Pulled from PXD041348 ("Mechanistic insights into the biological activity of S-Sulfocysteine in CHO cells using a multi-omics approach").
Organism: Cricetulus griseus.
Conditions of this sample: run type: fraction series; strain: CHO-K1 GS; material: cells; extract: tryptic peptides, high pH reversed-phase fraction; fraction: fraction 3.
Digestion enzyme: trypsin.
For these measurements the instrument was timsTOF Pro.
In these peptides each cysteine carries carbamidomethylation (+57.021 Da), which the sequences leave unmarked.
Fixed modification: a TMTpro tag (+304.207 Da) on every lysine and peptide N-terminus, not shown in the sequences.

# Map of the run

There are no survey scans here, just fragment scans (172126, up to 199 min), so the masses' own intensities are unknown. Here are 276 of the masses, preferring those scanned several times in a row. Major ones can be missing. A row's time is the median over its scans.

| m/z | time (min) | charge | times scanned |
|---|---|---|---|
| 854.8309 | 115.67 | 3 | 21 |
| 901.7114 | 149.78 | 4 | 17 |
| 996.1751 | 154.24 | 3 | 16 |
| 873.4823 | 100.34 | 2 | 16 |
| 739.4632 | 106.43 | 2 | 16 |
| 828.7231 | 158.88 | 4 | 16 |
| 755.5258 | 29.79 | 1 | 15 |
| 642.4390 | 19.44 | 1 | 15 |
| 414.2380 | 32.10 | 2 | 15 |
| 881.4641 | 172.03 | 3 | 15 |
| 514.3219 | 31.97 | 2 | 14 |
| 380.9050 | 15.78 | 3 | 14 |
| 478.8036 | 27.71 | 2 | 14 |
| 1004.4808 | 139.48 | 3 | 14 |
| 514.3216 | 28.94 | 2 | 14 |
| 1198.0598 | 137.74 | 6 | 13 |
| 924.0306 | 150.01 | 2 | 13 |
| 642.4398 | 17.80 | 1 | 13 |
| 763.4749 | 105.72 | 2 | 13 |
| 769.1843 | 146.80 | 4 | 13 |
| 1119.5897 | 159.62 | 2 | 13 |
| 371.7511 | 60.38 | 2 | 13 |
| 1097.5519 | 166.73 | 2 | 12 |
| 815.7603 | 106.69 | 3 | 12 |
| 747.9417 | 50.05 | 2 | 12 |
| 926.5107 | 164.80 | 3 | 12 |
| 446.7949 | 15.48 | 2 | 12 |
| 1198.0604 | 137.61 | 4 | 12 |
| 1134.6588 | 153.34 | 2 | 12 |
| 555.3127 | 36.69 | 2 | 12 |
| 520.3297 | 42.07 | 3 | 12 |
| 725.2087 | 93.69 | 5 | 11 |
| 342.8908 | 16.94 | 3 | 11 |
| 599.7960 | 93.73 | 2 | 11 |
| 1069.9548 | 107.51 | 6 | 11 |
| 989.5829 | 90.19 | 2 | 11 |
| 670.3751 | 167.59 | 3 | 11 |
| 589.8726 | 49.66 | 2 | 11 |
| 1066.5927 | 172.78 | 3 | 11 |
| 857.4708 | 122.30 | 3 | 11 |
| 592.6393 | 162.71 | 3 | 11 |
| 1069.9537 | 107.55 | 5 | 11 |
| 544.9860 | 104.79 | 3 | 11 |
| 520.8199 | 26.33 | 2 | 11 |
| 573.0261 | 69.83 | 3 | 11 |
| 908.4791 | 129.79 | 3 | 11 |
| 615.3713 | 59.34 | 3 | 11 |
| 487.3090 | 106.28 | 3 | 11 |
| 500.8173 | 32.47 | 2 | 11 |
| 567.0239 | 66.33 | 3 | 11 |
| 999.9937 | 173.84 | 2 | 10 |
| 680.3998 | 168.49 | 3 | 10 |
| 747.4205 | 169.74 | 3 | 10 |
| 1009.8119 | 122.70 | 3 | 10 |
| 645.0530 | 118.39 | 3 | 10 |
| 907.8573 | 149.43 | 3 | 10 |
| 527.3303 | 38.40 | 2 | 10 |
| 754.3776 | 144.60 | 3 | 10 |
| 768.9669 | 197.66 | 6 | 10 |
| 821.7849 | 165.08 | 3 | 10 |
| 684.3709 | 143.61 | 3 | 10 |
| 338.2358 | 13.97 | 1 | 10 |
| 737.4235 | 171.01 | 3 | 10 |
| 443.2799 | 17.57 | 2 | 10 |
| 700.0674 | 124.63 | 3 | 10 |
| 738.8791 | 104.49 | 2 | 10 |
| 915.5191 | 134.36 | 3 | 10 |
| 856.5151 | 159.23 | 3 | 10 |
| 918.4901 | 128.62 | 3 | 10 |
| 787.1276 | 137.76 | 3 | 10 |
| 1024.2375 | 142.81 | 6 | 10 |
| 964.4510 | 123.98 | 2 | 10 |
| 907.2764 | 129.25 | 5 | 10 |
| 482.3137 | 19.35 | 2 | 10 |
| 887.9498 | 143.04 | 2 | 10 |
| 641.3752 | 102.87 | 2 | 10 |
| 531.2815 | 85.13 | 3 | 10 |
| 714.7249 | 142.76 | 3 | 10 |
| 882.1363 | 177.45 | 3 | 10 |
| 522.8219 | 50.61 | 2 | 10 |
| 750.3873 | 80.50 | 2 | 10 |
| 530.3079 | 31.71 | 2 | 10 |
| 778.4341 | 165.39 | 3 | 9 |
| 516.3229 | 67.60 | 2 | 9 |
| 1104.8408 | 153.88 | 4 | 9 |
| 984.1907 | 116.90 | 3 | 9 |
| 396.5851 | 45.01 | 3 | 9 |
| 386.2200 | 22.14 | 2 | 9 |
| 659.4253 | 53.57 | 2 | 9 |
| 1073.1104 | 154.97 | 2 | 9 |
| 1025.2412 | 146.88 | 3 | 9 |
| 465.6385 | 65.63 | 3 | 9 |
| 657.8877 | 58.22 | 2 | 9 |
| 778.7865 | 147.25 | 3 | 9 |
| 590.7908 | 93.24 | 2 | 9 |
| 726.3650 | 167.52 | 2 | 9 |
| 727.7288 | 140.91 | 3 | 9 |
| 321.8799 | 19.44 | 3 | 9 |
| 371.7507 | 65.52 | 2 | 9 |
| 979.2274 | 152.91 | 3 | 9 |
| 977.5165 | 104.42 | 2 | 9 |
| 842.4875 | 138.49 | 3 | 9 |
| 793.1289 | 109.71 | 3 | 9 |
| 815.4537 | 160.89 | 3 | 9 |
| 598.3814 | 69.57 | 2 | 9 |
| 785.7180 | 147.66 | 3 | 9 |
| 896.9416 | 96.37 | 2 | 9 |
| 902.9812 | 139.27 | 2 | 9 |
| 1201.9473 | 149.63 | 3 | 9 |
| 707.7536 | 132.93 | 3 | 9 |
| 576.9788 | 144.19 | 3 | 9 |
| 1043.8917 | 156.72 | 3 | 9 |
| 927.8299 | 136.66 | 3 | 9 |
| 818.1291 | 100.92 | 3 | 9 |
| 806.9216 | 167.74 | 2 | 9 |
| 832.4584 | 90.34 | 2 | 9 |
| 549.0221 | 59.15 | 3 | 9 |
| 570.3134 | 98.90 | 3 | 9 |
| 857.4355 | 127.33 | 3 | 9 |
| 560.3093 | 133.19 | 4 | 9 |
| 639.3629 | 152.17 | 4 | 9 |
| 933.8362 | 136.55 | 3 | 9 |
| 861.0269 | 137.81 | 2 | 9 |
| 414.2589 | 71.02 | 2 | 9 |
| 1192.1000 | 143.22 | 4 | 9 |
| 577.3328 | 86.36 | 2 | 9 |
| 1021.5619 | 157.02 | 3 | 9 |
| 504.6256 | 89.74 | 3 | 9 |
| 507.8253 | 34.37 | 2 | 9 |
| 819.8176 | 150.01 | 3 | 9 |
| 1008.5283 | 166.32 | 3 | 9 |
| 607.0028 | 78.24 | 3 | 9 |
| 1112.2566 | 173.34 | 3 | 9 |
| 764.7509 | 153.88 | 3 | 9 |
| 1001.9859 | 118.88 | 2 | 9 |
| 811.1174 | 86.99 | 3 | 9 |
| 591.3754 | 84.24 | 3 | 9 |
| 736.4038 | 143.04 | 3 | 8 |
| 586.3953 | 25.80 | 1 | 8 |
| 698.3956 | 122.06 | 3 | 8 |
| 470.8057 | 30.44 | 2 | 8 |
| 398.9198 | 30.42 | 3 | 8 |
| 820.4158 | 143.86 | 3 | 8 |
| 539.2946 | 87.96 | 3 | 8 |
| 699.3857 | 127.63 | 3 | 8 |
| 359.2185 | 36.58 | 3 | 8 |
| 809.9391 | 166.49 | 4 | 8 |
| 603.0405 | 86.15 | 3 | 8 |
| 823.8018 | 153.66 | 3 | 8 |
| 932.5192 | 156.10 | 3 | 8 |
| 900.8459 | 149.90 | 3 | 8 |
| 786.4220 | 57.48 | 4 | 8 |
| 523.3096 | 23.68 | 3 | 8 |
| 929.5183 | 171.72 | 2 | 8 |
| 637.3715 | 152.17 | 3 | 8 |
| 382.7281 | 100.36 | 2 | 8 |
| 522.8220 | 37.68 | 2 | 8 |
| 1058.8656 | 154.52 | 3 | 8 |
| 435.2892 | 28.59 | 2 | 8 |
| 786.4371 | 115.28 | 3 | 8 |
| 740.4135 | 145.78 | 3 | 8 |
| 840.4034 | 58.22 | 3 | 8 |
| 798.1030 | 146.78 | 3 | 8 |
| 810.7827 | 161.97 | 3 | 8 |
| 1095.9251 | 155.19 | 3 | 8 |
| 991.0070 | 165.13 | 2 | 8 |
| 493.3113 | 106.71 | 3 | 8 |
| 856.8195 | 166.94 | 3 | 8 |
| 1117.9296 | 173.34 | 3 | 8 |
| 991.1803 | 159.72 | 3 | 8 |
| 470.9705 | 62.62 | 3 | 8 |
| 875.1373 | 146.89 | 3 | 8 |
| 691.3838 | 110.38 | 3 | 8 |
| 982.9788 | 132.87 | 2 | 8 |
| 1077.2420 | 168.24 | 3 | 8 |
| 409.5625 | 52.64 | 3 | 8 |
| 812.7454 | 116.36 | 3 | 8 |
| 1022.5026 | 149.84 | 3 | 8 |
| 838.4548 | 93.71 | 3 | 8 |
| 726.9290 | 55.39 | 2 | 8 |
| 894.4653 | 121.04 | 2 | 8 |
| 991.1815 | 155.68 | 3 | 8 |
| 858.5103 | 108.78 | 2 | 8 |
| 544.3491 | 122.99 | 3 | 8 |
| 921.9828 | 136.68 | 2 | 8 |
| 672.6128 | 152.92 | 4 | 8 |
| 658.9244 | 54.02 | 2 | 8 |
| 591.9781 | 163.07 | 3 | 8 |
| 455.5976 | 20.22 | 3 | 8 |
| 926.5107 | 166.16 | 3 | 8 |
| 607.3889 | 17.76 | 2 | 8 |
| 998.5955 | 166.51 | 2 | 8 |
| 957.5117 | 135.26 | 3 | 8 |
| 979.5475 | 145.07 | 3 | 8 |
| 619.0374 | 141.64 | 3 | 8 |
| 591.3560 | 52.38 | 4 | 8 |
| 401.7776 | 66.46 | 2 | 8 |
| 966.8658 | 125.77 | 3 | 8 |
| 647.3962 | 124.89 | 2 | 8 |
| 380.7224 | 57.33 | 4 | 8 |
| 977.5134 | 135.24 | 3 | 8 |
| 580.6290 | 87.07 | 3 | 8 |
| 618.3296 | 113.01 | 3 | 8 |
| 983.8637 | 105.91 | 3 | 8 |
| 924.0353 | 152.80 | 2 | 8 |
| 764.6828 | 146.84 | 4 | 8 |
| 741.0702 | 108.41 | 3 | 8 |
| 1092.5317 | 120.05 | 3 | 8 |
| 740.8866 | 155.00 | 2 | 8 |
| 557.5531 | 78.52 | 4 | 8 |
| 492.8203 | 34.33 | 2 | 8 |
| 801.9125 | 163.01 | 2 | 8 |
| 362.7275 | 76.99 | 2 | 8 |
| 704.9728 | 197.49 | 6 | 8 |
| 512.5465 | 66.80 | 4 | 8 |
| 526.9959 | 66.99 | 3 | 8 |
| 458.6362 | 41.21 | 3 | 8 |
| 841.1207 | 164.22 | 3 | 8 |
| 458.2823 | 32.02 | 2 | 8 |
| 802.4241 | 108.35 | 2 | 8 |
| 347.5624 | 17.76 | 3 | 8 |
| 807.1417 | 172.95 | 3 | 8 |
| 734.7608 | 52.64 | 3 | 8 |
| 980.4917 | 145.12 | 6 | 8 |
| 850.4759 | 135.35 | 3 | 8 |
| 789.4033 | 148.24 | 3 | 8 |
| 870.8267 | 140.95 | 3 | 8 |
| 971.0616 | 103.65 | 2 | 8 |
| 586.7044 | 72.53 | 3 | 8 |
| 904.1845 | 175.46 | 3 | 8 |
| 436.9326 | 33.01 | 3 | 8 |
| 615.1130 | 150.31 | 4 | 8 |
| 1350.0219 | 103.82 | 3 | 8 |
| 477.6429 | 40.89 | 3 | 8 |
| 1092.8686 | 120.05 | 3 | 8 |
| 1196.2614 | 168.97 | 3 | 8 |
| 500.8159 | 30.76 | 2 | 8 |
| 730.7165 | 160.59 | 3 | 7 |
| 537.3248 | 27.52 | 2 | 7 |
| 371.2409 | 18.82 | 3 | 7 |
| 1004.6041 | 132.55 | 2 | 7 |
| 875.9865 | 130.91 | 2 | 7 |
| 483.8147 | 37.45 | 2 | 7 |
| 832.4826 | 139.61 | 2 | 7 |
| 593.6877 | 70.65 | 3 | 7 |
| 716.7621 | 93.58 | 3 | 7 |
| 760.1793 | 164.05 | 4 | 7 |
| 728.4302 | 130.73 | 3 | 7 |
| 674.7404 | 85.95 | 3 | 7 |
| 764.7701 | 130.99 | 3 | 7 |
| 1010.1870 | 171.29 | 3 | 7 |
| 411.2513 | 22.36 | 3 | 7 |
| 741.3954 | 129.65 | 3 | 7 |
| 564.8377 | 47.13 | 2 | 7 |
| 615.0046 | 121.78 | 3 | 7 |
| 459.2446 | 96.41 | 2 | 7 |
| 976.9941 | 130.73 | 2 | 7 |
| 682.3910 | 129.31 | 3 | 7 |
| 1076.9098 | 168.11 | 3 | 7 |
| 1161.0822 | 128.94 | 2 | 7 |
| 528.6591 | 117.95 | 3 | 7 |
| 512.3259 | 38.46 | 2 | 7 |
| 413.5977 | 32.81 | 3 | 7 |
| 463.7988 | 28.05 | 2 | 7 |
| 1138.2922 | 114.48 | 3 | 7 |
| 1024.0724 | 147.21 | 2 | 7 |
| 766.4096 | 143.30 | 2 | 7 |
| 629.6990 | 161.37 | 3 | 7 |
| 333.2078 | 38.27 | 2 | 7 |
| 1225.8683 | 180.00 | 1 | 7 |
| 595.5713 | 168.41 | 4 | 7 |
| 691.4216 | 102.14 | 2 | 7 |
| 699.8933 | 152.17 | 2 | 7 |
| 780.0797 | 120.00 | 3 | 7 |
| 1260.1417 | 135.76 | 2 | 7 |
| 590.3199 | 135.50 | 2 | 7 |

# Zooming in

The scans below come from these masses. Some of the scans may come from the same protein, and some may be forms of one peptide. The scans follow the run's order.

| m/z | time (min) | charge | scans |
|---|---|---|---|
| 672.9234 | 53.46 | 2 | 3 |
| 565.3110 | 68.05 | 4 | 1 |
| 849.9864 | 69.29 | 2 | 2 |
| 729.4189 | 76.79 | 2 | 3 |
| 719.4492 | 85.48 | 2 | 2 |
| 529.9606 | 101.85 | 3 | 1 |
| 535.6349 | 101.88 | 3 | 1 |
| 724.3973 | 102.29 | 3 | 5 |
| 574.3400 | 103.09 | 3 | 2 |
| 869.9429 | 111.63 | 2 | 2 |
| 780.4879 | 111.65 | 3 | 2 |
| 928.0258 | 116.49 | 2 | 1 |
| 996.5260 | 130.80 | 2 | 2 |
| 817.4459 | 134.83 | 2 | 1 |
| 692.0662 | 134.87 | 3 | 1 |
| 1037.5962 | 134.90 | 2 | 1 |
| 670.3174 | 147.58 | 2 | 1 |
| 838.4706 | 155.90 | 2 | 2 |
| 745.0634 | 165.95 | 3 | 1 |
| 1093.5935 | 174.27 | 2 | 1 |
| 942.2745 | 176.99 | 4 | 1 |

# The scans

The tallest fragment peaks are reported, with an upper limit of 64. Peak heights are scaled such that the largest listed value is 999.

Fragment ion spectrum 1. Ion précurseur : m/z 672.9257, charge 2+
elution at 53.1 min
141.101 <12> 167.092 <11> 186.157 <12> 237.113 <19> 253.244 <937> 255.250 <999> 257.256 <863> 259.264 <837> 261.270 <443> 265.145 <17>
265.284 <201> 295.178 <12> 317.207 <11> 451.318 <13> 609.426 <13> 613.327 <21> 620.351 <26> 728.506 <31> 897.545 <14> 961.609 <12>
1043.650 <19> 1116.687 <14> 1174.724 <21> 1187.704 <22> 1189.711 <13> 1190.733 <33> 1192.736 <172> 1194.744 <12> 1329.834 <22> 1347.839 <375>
First choice: no peptide assigned

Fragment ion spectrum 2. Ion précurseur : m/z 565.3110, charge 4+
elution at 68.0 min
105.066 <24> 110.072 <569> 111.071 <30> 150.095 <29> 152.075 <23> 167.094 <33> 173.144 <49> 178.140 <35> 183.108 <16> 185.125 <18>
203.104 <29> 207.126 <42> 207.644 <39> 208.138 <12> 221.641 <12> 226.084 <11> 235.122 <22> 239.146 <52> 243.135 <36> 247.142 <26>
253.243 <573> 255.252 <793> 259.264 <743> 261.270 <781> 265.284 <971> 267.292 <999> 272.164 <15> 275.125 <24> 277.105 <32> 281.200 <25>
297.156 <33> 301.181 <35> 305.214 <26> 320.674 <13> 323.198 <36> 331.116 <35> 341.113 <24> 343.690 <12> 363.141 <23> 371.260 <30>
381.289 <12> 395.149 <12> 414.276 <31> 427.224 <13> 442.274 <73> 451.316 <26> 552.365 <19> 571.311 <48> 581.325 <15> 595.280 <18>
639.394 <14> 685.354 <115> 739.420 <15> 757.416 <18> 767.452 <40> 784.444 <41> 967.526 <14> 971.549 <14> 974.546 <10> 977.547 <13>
First choice: HENVISCPHLGASTK (0.70)
Source protein: D-3-phosphoglycerate dehydrogenase (Phgdh, G3HP75), if the peptide is right
Annotated peaks:
110.072 → Imm-H
221.641 → b1^2
305.214 → tag ion
414.276 → a1
442.274 → b1
451.316 → y1
552.365 → y2
571.311 → b2
639.394 → y3
685.354 → b3
767.452 → y5

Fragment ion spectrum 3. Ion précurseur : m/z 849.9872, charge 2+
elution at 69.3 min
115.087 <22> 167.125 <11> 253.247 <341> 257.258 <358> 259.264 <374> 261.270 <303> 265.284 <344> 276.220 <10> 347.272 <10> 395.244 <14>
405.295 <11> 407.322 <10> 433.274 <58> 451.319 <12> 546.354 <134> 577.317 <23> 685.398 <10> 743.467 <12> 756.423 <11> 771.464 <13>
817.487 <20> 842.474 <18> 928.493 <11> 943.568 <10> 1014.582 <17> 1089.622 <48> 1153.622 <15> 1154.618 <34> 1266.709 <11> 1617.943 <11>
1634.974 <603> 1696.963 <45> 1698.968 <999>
First choice: QIPQATASM[Oxidation]K (0.90)
Source protein: D-3-phosphoglycerate dehydrogenase (Phgdh, G3HP75)
Annotated peaks:
433.274 → b1
451.319 → y1
546.354 → b2
577.317 → y8^2
685.398 → y3
756.423 → y4
771.464 → b4
928.493 → y6
943.568 → b6
1014.582 → b7
1089.622 → y8-CH4SO
1153.622 → y8
1266.709 → y9
1698.968 → precursor

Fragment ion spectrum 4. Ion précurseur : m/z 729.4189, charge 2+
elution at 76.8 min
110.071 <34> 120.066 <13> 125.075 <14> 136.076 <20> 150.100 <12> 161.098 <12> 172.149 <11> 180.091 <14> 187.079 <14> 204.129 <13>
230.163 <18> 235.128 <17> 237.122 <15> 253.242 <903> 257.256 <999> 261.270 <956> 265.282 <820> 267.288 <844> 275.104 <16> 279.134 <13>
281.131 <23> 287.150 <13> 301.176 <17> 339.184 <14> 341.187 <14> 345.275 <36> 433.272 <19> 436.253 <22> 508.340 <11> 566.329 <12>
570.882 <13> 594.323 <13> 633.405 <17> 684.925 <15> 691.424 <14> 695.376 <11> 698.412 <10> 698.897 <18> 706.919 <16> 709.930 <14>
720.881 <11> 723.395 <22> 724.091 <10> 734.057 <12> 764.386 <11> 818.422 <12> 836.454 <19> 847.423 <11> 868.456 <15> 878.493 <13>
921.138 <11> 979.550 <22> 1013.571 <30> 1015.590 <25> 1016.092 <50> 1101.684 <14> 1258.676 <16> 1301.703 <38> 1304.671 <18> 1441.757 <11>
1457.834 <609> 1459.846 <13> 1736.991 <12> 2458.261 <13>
First choice: MGTELNGK (0.30)
Source protein: D-3-phosphoglycerate dehydrogenase (Phgdh, G3HP75), if the peptide is right
Annotated peaks:
436.253 → b1
508.340 → y2
566.329 → a3
594.323 → b3
836.454 → b5
1457.834 → precursor

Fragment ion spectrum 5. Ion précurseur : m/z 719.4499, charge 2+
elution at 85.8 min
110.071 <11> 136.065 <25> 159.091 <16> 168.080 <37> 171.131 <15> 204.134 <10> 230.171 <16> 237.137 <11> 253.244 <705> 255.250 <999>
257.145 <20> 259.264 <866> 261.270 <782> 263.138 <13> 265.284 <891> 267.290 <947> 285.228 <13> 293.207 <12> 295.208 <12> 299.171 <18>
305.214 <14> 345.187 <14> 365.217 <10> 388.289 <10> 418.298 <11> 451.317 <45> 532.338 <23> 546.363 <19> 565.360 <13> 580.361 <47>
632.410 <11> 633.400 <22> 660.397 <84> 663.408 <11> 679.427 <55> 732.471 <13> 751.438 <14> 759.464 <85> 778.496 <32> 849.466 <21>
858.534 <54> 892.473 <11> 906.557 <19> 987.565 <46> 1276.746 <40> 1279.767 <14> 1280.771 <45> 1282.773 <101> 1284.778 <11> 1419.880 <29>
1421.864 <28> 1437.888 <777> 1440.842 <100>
First choice: GGLQVVEK (0.75)
Source protein: D-3-phosphoglycerate dehydrogenase (Phgdh, G3HP75), if the peptide is right
Annotated peaks:
305.214 → tag ion
451.317 → y1
532.338 → b3
580.361 → y2
660.397 → b4
679.427 → y3
759.464 → b5
778.496 → y4
858.534 → b6
906.557 → y5
987.565 → b7
1437.888 → precursor

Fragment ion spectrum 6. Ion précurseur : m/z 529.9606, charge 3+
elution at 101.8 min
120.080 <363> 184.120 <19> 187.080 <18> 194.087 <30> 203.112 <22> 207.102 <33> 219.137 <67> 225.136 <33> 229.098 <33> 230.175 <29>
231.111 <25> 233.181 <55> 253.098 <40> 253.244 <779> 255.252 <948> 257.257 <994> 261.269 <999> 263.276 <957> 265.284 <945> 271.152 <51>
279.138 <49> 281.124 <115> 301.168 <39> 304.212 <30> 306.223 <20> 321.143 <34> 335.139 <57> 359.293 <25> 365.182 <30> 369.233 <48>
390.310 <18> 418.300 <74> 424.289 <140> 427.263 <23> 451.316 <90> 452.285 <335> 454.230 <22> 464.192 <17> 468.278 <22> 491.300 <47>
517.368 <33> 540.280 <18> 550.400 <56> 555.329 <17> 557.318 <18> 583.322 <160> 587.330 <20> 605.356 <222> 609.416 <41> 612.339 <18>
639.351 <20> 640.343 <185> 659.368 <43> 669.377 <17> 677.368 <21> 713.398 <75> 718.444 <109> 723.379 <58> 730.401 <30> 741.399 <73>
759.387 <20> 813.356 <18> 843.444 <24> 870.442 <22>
First choice: FMGTELN[Ammonia-loss]GK (0.75)
Source protein: D-3-phosphoglycerate dehydrogenase (Phgdh, G3HP75), if the peptide is right
Annotated peaks:
120.080 → Imm-F
424.289 → a1
451.316 → y1
452.285 → b1
555.329 → a2
583.322 → b2
605.356 → y3
612.339 → a3
640.343 → b3
713.398 → a4
718.444 → y4
723.379 → b4-H2O
741.399 → b4
870.442 → b5

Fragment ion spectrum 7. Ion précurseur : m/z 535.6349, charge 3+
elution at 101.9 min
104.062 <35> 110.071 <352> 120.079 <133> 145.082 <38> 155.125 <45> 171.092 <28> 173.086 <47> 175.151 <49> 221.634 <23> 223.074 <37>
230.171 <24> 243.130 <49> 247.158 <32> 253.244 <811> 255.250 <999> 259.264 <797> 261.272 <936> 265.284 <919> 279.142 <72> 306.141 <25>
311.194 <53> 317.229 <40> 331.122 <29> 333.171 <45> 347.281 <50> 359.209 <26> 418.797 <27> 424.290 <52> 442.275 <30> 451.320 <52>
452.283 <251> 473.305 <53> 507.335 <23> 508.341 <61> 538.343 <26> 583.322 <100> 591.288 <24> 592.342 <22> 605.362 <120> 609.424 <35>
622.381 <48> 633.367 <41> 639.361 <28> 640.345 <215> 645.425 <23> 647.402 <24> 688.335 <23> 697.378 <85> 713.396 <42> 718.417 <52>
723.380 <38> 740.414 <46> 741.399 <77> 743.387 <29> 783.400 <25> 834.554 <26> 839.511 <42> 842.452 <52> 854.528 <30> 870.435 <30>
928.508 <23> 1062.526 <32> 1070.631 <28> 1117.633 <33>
First choice: FMGTELNGK (0.99)
Source protein: D-3-phosphoglycerate dehydrogenase (Phgdh, G3HP75)
Annotated peaks:
120.079 → Imm-F
424.290 → a1
451.320 → y1
452.283 → b1
508.341 → y2
583.322 → b2
605.362 → y3-NH3
622.381 → y3
640.345 → b3
713.396 → a4
723.380 → b4-H2O
741.399 → b4
870.435 → b5

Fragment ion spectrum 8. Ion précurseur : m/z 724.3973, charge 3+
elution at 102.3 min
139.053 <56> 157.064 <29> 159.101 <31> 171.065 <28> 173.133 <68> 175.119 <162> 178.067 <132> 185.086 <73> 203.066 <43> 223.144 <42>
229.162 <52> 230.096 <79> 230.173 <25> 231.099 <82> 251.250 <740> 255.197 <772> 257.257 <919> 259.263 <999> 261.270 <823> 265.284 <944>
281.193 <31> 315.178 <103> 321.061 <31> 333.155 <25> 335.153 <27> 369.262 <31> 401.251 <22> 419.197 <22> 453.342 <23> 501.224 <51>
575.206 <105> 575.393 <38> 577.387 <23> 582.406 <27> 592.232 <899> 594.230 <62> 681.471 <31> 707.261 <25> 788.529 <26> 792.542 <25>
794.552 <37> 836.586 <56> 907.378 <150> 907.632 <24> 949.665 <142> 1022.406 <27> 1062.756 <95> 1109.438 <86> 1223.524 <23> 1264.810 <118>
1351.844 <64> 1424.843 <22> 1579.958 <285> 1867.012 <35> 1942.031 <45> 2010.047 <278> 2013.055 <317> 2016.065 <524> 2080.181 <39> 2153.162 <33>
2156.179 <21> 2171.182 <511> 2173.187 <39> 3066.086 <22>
First choice: KVLISDSLDPCCR (0.99)
Source protein: D-3-phosphoglycerate dehydrogenase (Phgdh, G3HP75)
Annotated peaks:
175.119 → y1
335.153 → y2
369.262 → b1^2
575.206 → y4-NH3
575.393 → b5^2
592.232 → y4
707.261 → y5
836.586 → b2
907.378 → y7
949.665 → b3
1022.406 → y8
1062.756 → b4
1109.438 → y9
1264.810 → b6
1351.844 → b7
1579.958 → b9
2171.182 → precursor

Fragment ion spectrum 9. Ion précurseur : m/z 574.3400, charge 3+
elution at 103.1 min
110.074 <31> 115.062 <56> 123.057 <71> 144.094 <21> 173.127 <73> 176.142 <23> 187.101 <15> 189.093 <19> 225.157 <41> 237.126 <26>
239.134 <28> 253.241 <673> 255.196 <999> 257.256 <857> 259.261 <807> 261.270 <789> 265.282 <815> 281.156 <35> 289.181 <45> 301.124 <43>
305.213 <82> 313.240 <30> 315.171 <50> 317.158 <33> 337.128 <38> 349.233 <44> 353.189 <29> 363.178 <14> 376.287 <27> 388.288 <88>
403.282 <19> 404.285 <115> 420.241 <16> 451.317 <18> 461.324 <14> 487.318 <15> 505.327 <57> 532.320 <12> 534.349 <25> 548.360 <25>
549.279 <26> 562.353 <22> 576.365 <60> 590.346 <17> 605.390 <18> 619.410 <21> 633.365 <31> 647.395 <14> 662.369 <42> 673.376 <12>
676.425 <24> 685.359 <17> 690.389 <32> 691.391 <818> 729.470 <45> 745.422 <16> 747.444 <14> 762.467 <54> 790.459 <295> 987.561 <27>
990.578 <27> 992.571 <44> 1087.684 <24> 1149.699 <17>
First choice: VTADVINAAE[Dehydrated]K (0.80)
Source protein: D-3-phosphoglycerate dehydrogenase (Phgdh, G3HP75), if the peptide is right
Annotated peaks:
305.213 → tag ion
376.287 → a1
404.285 → b1
451.317 → y1
487.318 → b2-H2O
505.327 → b2
562.353 → y2
576.365 → b3
673.376 → b4-H2O
691.391 → b4
762.467 → a5
790.459 → b5

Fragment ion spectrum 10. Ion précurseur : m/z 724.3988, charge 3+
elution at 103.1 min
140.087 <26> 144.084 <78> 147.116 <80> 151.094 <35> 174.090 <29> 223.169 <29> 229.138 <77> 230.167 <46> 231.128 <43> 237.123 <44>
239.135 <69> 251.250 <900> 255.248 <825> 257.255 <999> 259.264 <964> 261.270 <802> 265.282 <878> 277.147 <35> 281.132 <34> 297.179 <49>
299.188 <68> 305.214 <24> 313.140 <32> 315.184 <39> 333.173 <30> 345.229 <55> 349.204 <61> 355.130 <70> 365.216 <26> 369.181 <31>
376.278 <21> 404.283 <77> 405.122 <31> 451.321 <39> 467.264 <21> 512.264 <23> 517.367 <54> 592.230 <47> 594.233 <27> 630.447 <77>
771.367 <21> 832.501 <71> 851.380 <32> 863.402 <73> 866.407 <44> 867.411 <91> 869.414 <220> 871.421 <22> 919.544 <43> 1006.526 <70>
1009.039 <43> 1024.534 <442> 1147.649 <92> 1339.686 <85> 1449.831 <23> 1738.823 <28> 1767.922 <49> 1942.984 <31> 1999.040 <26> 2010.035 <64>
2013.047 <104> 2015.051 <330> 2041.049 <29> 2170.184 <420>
First choice: VLISDSLDPCCRK (0.90)
Source protein: D-3-phosphoglycerate dehydrogenase (Phgdh, G3HP75)
Annotated peaks:
305.214 → tag ion
404.283 → b1
451.321 → y1
517.367 → b2
630.447 → b3
771.367 → y10^2
832.501 → b5
919.544 → b6
1024.534 → y5
1147.649 → b8
1339.686 → y8
1767.922 → y12

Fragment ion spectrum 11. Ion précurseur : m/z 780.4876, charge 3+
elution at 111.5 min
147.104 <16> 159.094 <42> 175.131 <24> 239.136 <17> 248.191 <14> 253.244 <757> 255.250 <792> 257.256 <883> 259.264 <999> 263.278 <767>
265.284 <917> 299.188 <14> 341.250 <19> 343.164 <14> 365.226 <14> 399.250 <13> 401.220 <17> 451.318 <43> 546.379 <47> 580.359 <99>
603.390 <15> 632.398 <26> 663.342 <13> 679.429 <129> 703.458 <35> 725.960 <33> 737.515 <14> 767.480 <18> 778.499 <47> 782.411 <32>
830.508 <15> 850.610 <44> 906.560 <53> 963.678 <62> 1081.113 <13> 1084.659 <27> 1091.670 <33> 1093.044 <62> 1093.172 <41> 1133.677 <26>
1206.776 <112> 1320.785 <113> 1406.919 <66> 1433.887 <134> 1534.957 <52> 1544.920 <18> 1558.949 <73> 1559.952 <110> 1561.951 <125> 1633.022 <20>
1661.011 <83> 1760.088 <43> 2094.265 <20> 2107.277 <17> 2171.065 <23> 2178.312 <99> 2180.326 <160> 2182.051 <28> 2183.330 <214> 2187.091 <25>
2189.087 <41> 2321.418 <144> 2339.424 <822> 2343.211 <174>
First choice: KILQDGGLQVVEK (0.90)
Source protein: D-3-phosphoglycerate dehydrogenase (Phgdh, G3HP75)
Annotated peaks:
451.318 → y1
546.379 → b4^2
580.359 → y2
632.398 → b6^2
679.429 → y3
737.515 → b1
778.499 → y4
850.610 → b2
906.560 → y5
963.678 → b3
1133.677 → y8
1206.776 → b5
1433.887 → b8
1544.920 → b9-NH3
1561.951 → b9
1633.022 → a10
1661.011 → b10
1760.088 → b11

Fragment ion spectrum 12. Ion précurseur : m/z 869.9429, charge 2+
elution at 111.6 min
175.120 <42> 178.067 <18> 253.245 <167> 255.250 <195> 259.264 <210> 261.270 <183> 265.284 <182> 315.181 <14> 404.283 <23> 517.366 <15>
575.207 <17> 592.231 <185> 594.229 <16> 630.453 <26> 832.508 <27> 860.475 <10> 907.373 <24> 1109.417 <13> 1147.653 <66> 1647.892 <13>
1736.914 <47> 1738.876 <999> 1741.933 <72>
Against scan 8, the neutral mass is about 432.30 Da lighter. Recurring here: scan 8's y1, y4 and y7. Shifted by that mass: scan 8's b2 to 404.283 (b1 here), b3 to 517.366 (b2 here), b4 to 630.453 (b3 here), b6 to 832.508 (b5 here), b9 to 1147.653 (b8 here).
First choice: VLISDSLDPCCR (0.99)
Source protein: D-3-phosphoglycerate dehydrogenase (Phgdh, G3HP75)
Annotated peaks:
175.120 → y1
404.283 → b1
517.366 → b2
575.207 → y4-NH3
592.231 → y4
630.453 → b3
832.508 → b5
907.373 → y7
1147.653 → b8
1738.876 → precursor

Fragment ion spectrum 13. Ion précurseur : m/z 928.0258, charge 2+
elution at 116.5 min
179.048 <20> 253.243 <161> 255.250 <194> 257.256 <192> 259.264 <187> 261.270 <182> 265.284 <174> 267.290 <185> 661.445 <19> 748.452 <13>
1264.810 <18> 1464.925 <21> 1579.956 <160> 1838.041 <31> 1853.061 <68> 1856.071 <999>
First choice: KVLISDSLDPC (0.90)
Source protein: D-3-phosphoglycerate dehydrogenase (Phgdh, G3HP75)
Annotated peaks:
179.048 → y1
1264.810 → b6
1464.925 → b8
1579.956 → b9

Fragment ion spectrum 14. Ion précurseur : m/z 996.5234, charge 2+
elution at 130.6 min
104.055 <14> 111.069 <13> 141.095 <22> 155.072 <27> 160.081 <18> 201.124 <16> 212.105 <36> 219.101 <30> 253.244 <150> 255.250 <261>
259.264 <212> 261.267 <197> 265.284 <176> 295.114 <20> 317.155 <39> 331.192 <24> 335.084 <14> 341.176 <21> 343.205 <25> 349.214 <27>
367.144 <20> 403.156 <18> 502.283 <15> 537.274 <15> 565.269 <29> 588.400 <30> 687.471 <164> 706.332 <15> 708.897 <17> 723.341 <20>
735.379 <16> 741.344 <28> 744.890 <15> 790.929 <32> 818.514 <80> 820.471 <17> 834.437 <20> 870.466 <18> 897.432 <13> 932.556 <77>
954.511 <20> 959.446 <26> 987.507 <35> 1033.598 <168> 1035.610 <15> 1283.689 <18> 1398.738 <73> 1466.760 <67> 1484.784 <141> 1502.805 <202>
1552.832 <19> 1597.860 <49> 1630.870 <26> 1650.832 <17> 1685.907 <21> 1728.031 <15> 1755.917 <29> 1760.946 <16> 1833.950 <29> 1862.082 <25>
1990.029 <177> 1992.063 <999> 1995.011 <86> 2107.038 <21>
First choice: GILVMNTPNGNSLSAAE (0.85)
Source protein: D-3-phosphoglycerate dehydrogenase (Phgdh, G3HP75)
Annotated peaks:
104.055 → Imm-M
219.101 → y2
588.400 → b3
687.471 → b4
818.514 → b5
932.556 → b6
959.446 → y10
987.507 → precursor-H2O^2
1033.598 → b7
1283.689 → b10-H2O
1398.738 → b11-NH3
1484.784 → b12-H2O
1502.805 → b12
1597.860 → b13-H2O
1685.907 → b14-NH3
1755.917 → b15-H2O

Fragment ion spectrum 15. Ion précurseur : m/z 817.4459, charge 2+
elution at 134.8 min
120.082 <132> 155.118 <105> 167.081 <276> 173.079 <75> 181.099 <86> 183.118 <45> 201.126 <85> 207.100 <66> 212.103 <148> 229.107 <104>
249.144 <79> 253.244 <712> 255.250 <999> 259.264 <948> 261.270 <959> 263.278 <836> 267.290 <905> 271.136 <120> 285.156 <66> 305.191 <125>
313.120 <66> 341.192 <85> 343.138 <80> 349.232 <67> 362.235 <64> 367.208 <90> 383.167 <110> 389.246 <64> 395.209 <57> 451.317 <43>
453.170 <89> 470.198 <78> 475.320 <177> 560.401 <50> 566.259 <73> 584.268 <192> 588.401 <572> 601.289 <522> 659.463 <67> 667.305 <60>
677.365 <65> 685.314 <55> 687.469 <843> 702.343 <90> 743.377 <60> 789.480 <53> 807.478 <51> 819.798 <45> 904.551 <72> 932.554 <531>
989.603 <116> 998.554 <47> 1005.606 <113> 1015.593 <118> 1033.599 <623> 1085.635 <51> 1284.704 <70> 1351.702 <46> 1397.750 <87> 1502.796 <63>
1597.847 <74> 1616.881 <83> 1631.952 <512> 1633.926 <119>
Compared with scan 14, this peptide measures about 358.15 Da lighter. Shared peaks include scan 14's b3, b4, b6, b7 and b12. Shifted by that mass: scan 14's y10 to 601.289 (y6 here).
First choice: GILVMNTPNGNSL (0.99)
Source protein: D-3-phosphoglycerate dehydrogenase (Phgdh, G3HP75)
Annotated peaks:
201.126 → y2-H2O
362.235 → b1
383.167 → int PNGN
470.198 → int PNGNS
475.320 → b2
560.401 → a3
584.268 → y6-NH3
588.401 → b3
601.289 → y6
685.314 → y7-NH3
687.469 → b4
702.343 → y7
932.554 → b6
1005.606 → a7
1015.593 → b7-H2O
1033.599 → b7
1284.704 → b10-NH3
1397.750 → b11-H2O
1502.796 → b12

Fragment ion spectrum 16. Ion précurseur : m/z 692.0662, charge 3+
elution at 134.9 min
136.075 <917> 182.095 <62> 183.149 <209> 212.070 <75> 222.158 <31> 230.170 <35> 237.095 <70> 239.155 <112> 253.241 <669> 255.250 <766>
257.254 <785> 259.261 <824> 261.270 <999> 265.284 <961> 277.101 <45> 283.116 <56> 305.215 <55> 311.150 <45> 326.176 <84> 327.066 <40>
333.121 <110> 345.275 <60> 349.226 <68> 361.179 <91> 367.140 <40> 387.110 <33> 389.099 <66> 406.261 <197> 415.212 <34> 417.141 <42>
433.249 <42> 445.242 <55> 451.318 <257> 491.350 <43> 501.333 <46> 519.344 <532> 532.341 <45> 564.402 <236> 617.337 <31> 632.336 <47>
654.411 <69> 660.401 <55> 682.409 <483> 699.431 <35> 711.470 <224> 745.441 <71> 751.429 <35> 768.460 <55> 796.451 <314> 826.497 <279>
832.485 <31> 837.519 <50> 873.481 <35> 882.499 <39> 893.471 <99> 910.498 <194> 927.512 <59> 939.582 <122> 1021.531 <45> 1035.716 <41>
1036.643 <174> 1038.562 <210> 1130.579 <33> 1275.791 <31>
First choice: TLYNNQPIDFLK (0.99)
Source protein: Bleomycin hydrolase (A0A8C2LWQ4)
Annotated peaks:
136.075 → Imm-Y
305.215 → tag ion
406.261 → b1
451.318 → y1
491.350 → a2
501.333 → b2-H2O
519.344 → b2
564.402 → y2
654.411 → a3
682.409 → b3
711.470 → y3
768.460 → a4
796.451 → b4
826.497 → y4
882.499 → a5
893.471 → b5-NH3
910.498 → b5
939.582 → y5
1021.531 → b6-NH3
1036.643 → y6
1038.562 → b6

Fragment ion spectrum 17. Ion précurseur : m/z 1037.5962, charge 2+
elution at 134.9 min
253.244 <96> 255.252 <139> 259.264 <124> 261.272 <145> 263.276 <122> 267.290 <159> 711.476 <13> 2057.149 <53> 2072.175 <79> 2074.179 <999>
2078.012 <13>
First choice: TLYNNQPIDFLK (0.60)
Source protein: Bleomycin hydrolase (A0A8C2LWQ4), if the peptide is right
Annotated peaks:
711.476 → y3
2074.179 → precursor

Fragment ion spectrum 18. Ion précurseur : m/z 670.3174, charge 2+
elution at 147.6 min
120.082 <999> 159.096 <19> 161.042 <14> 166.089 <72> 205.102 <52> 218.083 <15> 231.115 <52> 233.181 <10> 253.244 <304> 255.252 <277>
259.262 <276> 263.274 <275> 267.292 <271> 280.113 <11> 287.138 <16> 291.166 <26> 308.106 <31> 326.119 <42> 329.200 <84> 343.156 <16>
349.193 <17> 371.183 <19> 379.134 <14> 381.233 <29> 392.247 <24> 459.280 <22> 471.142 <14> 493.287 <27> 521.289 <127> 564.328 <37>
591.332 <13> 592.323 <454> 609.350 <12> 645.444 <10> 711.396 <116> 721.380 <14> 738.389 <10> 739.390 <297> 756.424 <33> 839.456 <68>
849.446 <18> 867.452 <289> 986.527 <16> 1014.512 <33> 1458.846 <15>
First choice: SEAFQFCF (0.99)
Source protein: D-3-phosphoglycerate dehydrogenase (Phgdh, G3HP75)
Annotated peaks:
120.082 → Imm-F
166.089 → y1
308.106 → y2-H2O
326.119 → y2
392.247 → b1
493.287 → a2
521.289 → b2
564.328 → a3
592.323 → b3
711.396 → a4
721.380 → b4-H2O
739.390 → b4
839.456 → a5
849.446 → b5-H2O
867.452 → b5
986.527 → a6
1014.512 → b6

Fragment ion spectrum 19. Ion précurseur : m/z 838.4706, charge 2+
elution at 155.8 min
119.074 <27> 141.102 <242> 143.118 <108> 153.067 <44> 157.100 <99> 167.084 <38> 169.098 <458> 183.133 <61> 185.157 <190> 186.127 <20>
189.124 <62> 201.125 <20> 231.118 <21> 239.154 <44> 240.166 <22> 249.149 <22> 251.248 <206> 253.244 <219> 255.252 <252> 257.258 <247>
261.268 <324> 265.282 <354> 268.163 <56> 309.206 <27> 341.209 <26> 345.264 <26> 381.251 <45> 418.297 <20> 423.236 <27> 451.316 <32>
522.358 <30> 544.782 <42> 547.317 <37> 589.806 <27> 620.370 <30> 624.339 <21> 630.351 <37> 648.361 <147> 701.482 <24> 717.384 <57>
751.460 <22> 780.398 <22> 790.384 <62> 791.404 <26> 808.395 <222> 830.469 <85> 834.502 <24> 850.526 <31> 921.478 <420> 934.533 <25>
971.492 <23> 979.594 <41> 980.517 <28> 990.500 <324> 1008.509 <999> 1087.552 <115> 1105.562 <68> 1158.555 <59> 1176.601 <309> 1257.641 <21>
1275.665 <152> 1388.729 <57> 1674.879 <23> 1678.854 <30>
First choice: NAGTCLSPAVIVGL (0.99)
Source protein: D-3-phosphoglycerate dehydrogenase (Phgdh, G3HP75)
Annotated peaks:
141.102 → int PA-CO
169.098 → int PA
189.124 → y2
201.125 → int LS
268.163 → int PAV
381.251 → int PAVI
547.317 → b3
620.370 → a4
630.351 → b4-H2O
648.361 → b4
780.398 → a5
790.384 → b5-H2O
808.395 → b5
921.478 → b6
980.517 → a7
990.500 → b7-H2O
1008.509 → b7
1087.552 → b8-H2O
1105.562 → b8
1176.601 → b9
1275.665 → b10

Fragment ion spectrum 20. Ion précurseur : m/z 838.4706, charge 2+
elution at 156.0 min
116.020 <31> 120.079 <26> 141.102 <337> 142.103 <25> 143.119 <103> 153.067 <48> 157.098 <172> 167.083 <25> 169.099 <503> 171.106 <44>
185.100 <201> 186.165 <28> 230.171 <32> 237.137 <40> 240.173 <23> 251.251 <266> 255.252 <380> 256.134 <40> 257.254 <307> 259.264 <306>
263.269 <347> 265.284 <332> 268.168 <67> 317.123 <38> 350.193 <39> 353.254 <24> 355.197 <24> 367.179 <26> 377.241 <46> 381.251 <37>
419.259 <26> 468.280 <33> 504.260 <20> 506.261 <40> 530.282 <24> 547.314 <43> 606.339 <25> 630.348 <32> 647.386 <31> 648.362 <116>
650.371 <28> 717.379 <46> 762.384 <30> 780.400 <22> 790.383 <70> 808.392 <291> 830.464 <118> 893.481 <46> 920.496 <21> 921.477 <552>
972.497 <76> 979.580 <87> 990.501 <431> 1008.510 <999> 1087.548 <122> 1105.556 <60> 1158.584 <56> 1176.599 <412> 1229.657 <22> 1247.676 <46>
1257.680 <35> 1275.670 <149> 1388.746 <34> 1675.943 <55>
The same precursor as scan 19 and at about the same time. The peaks in common include that scan's b3, b4, b5, b6, b7, b8, b9 and b10.
First choice: NAGTCLSPAVIVGL (0.99)
Source protein: D-3-phosphoglycerate dehydrogenase (Phgdh, G3HP75)
Annotated peaks:
157.098 → int VG
355.197 → int SPAV
381.251 → int PAVI
419.259 → b1
530.282 → b3-NH3
547.314 → b3
630.348 → b4-H2O
648.362 → b4
780.400 → a5
790.383 → b5-H2O
808.392 → b5
893.481 → a6
921.477 → b6
990.501 → b7-H2O
1008.510 → b7
1087.548 → b8-H2O
1105.556 → b8
1158.584 → b9-H2O
1176.599 → b9
1247.676 → a10
1257.680 → y13
1275.670 → b10
1388.746 → b11
1675.943 → precursor

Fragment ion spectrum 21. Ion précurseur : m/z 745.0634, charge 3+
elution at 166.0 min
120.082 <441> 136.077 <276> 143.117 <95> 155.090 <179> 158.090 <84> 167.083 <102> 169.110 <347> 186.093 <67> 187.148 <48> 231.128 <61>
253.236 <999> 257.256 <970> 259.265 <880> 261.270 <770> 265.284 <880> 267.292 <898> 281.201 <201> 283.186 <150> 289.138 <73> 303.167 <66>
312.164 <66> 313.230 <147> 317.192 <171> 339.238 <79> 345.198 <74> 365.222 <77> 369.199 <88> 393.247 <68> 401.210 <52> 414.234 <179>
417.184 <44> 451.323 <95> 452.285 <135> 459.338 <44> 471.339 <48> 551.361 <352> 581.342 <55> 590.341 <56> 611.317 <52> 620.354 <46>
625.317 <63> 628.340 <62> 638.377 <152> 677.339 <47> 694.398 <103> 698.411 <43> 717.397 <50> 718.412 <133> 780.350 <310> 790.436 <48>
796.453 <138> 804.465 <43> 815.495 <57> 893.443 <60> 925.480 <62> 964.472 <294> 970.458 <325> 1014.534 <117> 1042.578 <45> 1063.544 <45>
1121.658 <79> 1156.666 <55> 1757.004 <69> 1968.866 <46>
First choice: CGEEIAVQFVDMVK (0.90)
Source protein: D-3-phosphoglycerate dehydrogenase (Phgdh, G3HP75)
Annotated peaks:
120.082 → Imm-F
451.323 → y1
718.412 → y10-H2O^2
780.350 → b4
796.453 → y4
893.443 → b5
964.472 → b6
1042.578 → y6
1063.544 → b7

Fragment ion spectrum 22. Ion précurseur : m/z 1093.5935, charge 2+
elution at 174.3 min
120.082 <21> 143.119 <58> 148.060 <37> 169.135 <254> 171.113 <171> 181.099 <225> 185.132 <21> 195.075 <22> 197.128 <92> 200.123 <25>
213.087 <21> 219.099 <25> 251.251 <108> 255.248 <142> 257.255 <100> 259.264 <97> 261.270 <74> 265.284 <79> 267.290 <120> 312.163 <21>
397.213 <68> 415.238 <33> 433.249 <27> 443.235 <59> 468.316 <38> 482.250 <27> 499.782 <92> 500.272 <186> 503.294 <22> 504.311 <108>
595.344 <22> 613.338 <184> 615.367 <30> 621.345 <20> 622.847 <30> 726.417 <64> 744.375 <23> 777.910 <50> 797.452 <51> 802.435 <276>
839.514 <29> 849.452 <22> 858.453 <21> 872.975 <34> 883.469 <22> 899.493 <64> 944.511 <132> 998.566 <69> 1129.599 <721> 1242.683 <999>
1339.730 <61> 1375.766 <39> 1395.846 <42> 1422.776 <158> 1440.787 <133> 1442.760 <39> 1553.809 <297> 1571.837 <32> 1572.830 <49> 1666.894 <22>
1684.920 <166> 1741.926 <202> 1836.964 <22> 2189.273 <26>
First choice: AQPSNPVMLPTMIGLLAE (0.99)
Source protein: D-3-phosphoglycerate dehydrogenase (Phgdh, G3HP75)
Annotated peaks:
143.119 → int IG-CO
148.060 → y1
169.135 → int PV-CO
171.113 → int IG
197.128 → int PV
219.099 → y2
415.238 → int MIGL
443.235 → int MLPT
504.311 → b2
613.338 → int PTMIGL
615.367 → y6
802.435 → b5
899.493 → b6
944.511 → y9
998.566 → b7
1129.599 → b8
1242.683 → b9
1339.730 → b10
1422.776 → b11-H2O
1440.787 → b11
1553.809 → b12-H2O
1571.837 → b12
1572.830 → b12 M+1
1666.894 → b13-H2O
1684.920 → b13
1741.926 → b14

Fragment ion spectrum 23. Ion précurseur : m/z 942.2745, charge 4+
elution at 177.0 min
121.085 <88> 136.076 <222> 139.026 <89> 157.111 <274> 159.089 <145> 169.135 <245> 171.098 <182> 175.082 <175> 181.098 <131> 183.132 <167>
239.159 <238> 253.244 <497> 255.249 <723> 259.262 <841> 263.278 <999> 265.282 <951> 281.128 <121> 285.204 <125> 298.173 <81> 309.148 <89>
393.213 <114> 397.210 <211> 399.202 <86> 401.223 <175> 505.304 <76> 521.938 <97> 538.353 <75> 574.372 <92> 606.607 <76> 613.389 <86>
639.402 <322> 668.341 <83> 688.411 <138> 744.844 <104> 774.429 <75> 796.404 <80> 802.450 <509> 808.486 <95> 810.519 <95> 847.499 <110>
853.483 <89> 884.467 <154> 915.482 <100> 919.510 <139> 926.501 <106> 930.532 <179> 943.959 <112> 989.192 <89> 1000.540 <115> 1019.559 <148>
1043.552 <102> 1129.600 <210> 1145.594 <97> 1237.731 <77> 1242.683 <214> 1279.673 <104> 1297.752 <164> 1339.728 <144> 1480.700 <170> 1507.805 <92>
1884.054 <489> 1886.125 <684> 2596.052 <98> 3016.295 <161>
Against scan 22, the neutral mass is about 1579.90 Da heavier. The peaks in common include scan 22's b5, b8, b9 and b10.
First choice: AQPSNPVMLPTMIGLLAEAGVQLLSYQTSK (0.60)
Source protein: D-3-phosphoglycerate dehydrogenase (Phgdh, G3HP75), if the peptide is right
Annotated peaks:
136.076 → Imm-Y
538.353 → y2
639.402 → y3
802.450 → b5
930.532 → y5
1000.540 → y6-NH3
1129.600 → b8
1242.683 → b9
1339.728 → b10

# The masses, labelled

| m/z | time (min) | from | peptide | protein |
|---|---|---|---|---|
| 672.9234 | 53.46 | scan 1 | no label | - |
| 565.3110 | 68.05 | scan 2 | HENVISCPHLGASTK (uncertain) | Phgdh, if the peptide is right |
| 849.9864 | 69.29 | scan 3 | QIPQATASM[Oxidation]K | Phgdh |
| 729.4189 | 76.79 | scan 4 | MGTELNGK (only a guess) | Phgdh, if the peptide is right |
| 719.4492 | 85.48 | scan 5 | GGLQVVEK (uncertain) | Phgdh, if the peptide is right |
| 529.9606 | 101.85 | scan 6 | FMGTELN[Ammonia-loss]GK (uncertain) | Phgdh, if the peptide is right |
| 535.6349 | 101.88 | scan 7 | FMGTELNGK | Phgdh |
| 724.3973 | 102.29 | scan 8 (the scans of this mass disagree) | KVLISDSLDPCCR | Phgdh |
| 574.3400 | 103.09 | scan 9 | VTADVINAAE[Dehydrated]K (uncertain) | Phgdh, if the peptide is right |
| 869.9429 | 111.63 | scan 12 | VLISDSLDPCCR | Phgdh |
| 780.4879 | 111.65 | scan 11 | KILQDGGLQVVEK | Phgdh |
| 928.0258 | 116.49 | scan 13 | KVLISDSLDPC | Phgdh |
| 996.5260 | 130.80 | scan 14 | GILVMNTPNGNSLSAAE | Phgdh |
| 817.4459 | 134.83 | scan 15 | GILVMNTPNGNSL | Phgdh |
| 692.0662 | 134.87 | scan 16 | TLYNNQPIDFLK | Bleomycin hydrolase (A0A8C2LWQ4) |
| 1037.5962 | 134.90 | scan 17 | TLYNNQPIDFLK (uncertain) | Bleomycin hydrolase (A0A8C2LWQ4), if the peptide is right |
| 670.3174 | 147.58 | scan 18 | SEAFQFCF | Phgdh |
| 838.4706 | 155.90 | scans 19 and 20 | NAGTCLSPAVIVGL | Phgdh |
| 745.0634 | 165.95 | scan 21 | CGEEIAVQFVDMVK | Phgdh |
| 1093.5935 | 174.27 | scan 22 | AQPSNPVMLPTMIGLLAE | Phgdh |
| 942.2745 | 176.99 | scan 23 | AQPSNPVMLPTMIGLLAEAGVQLLSYQTSK (uncertain) | Phgdh, if the peptide is right |

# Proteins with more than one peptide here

- Scans 3, 7, 8, 10, 11, 12, 13, 14, 15, 18, 19, 20, 21 and 22: 13 peptides of D-3-phosphoglycerate dehydrogenase (Phgdh, G3HP75). These scans cover residues 8-33, 92-108, 120-129, 138-146, 295-308, 365-378, 470-487 and 526-533 of its 533 residues. Scans 2, 4, 5, 6, 9 and 23 may belong here too.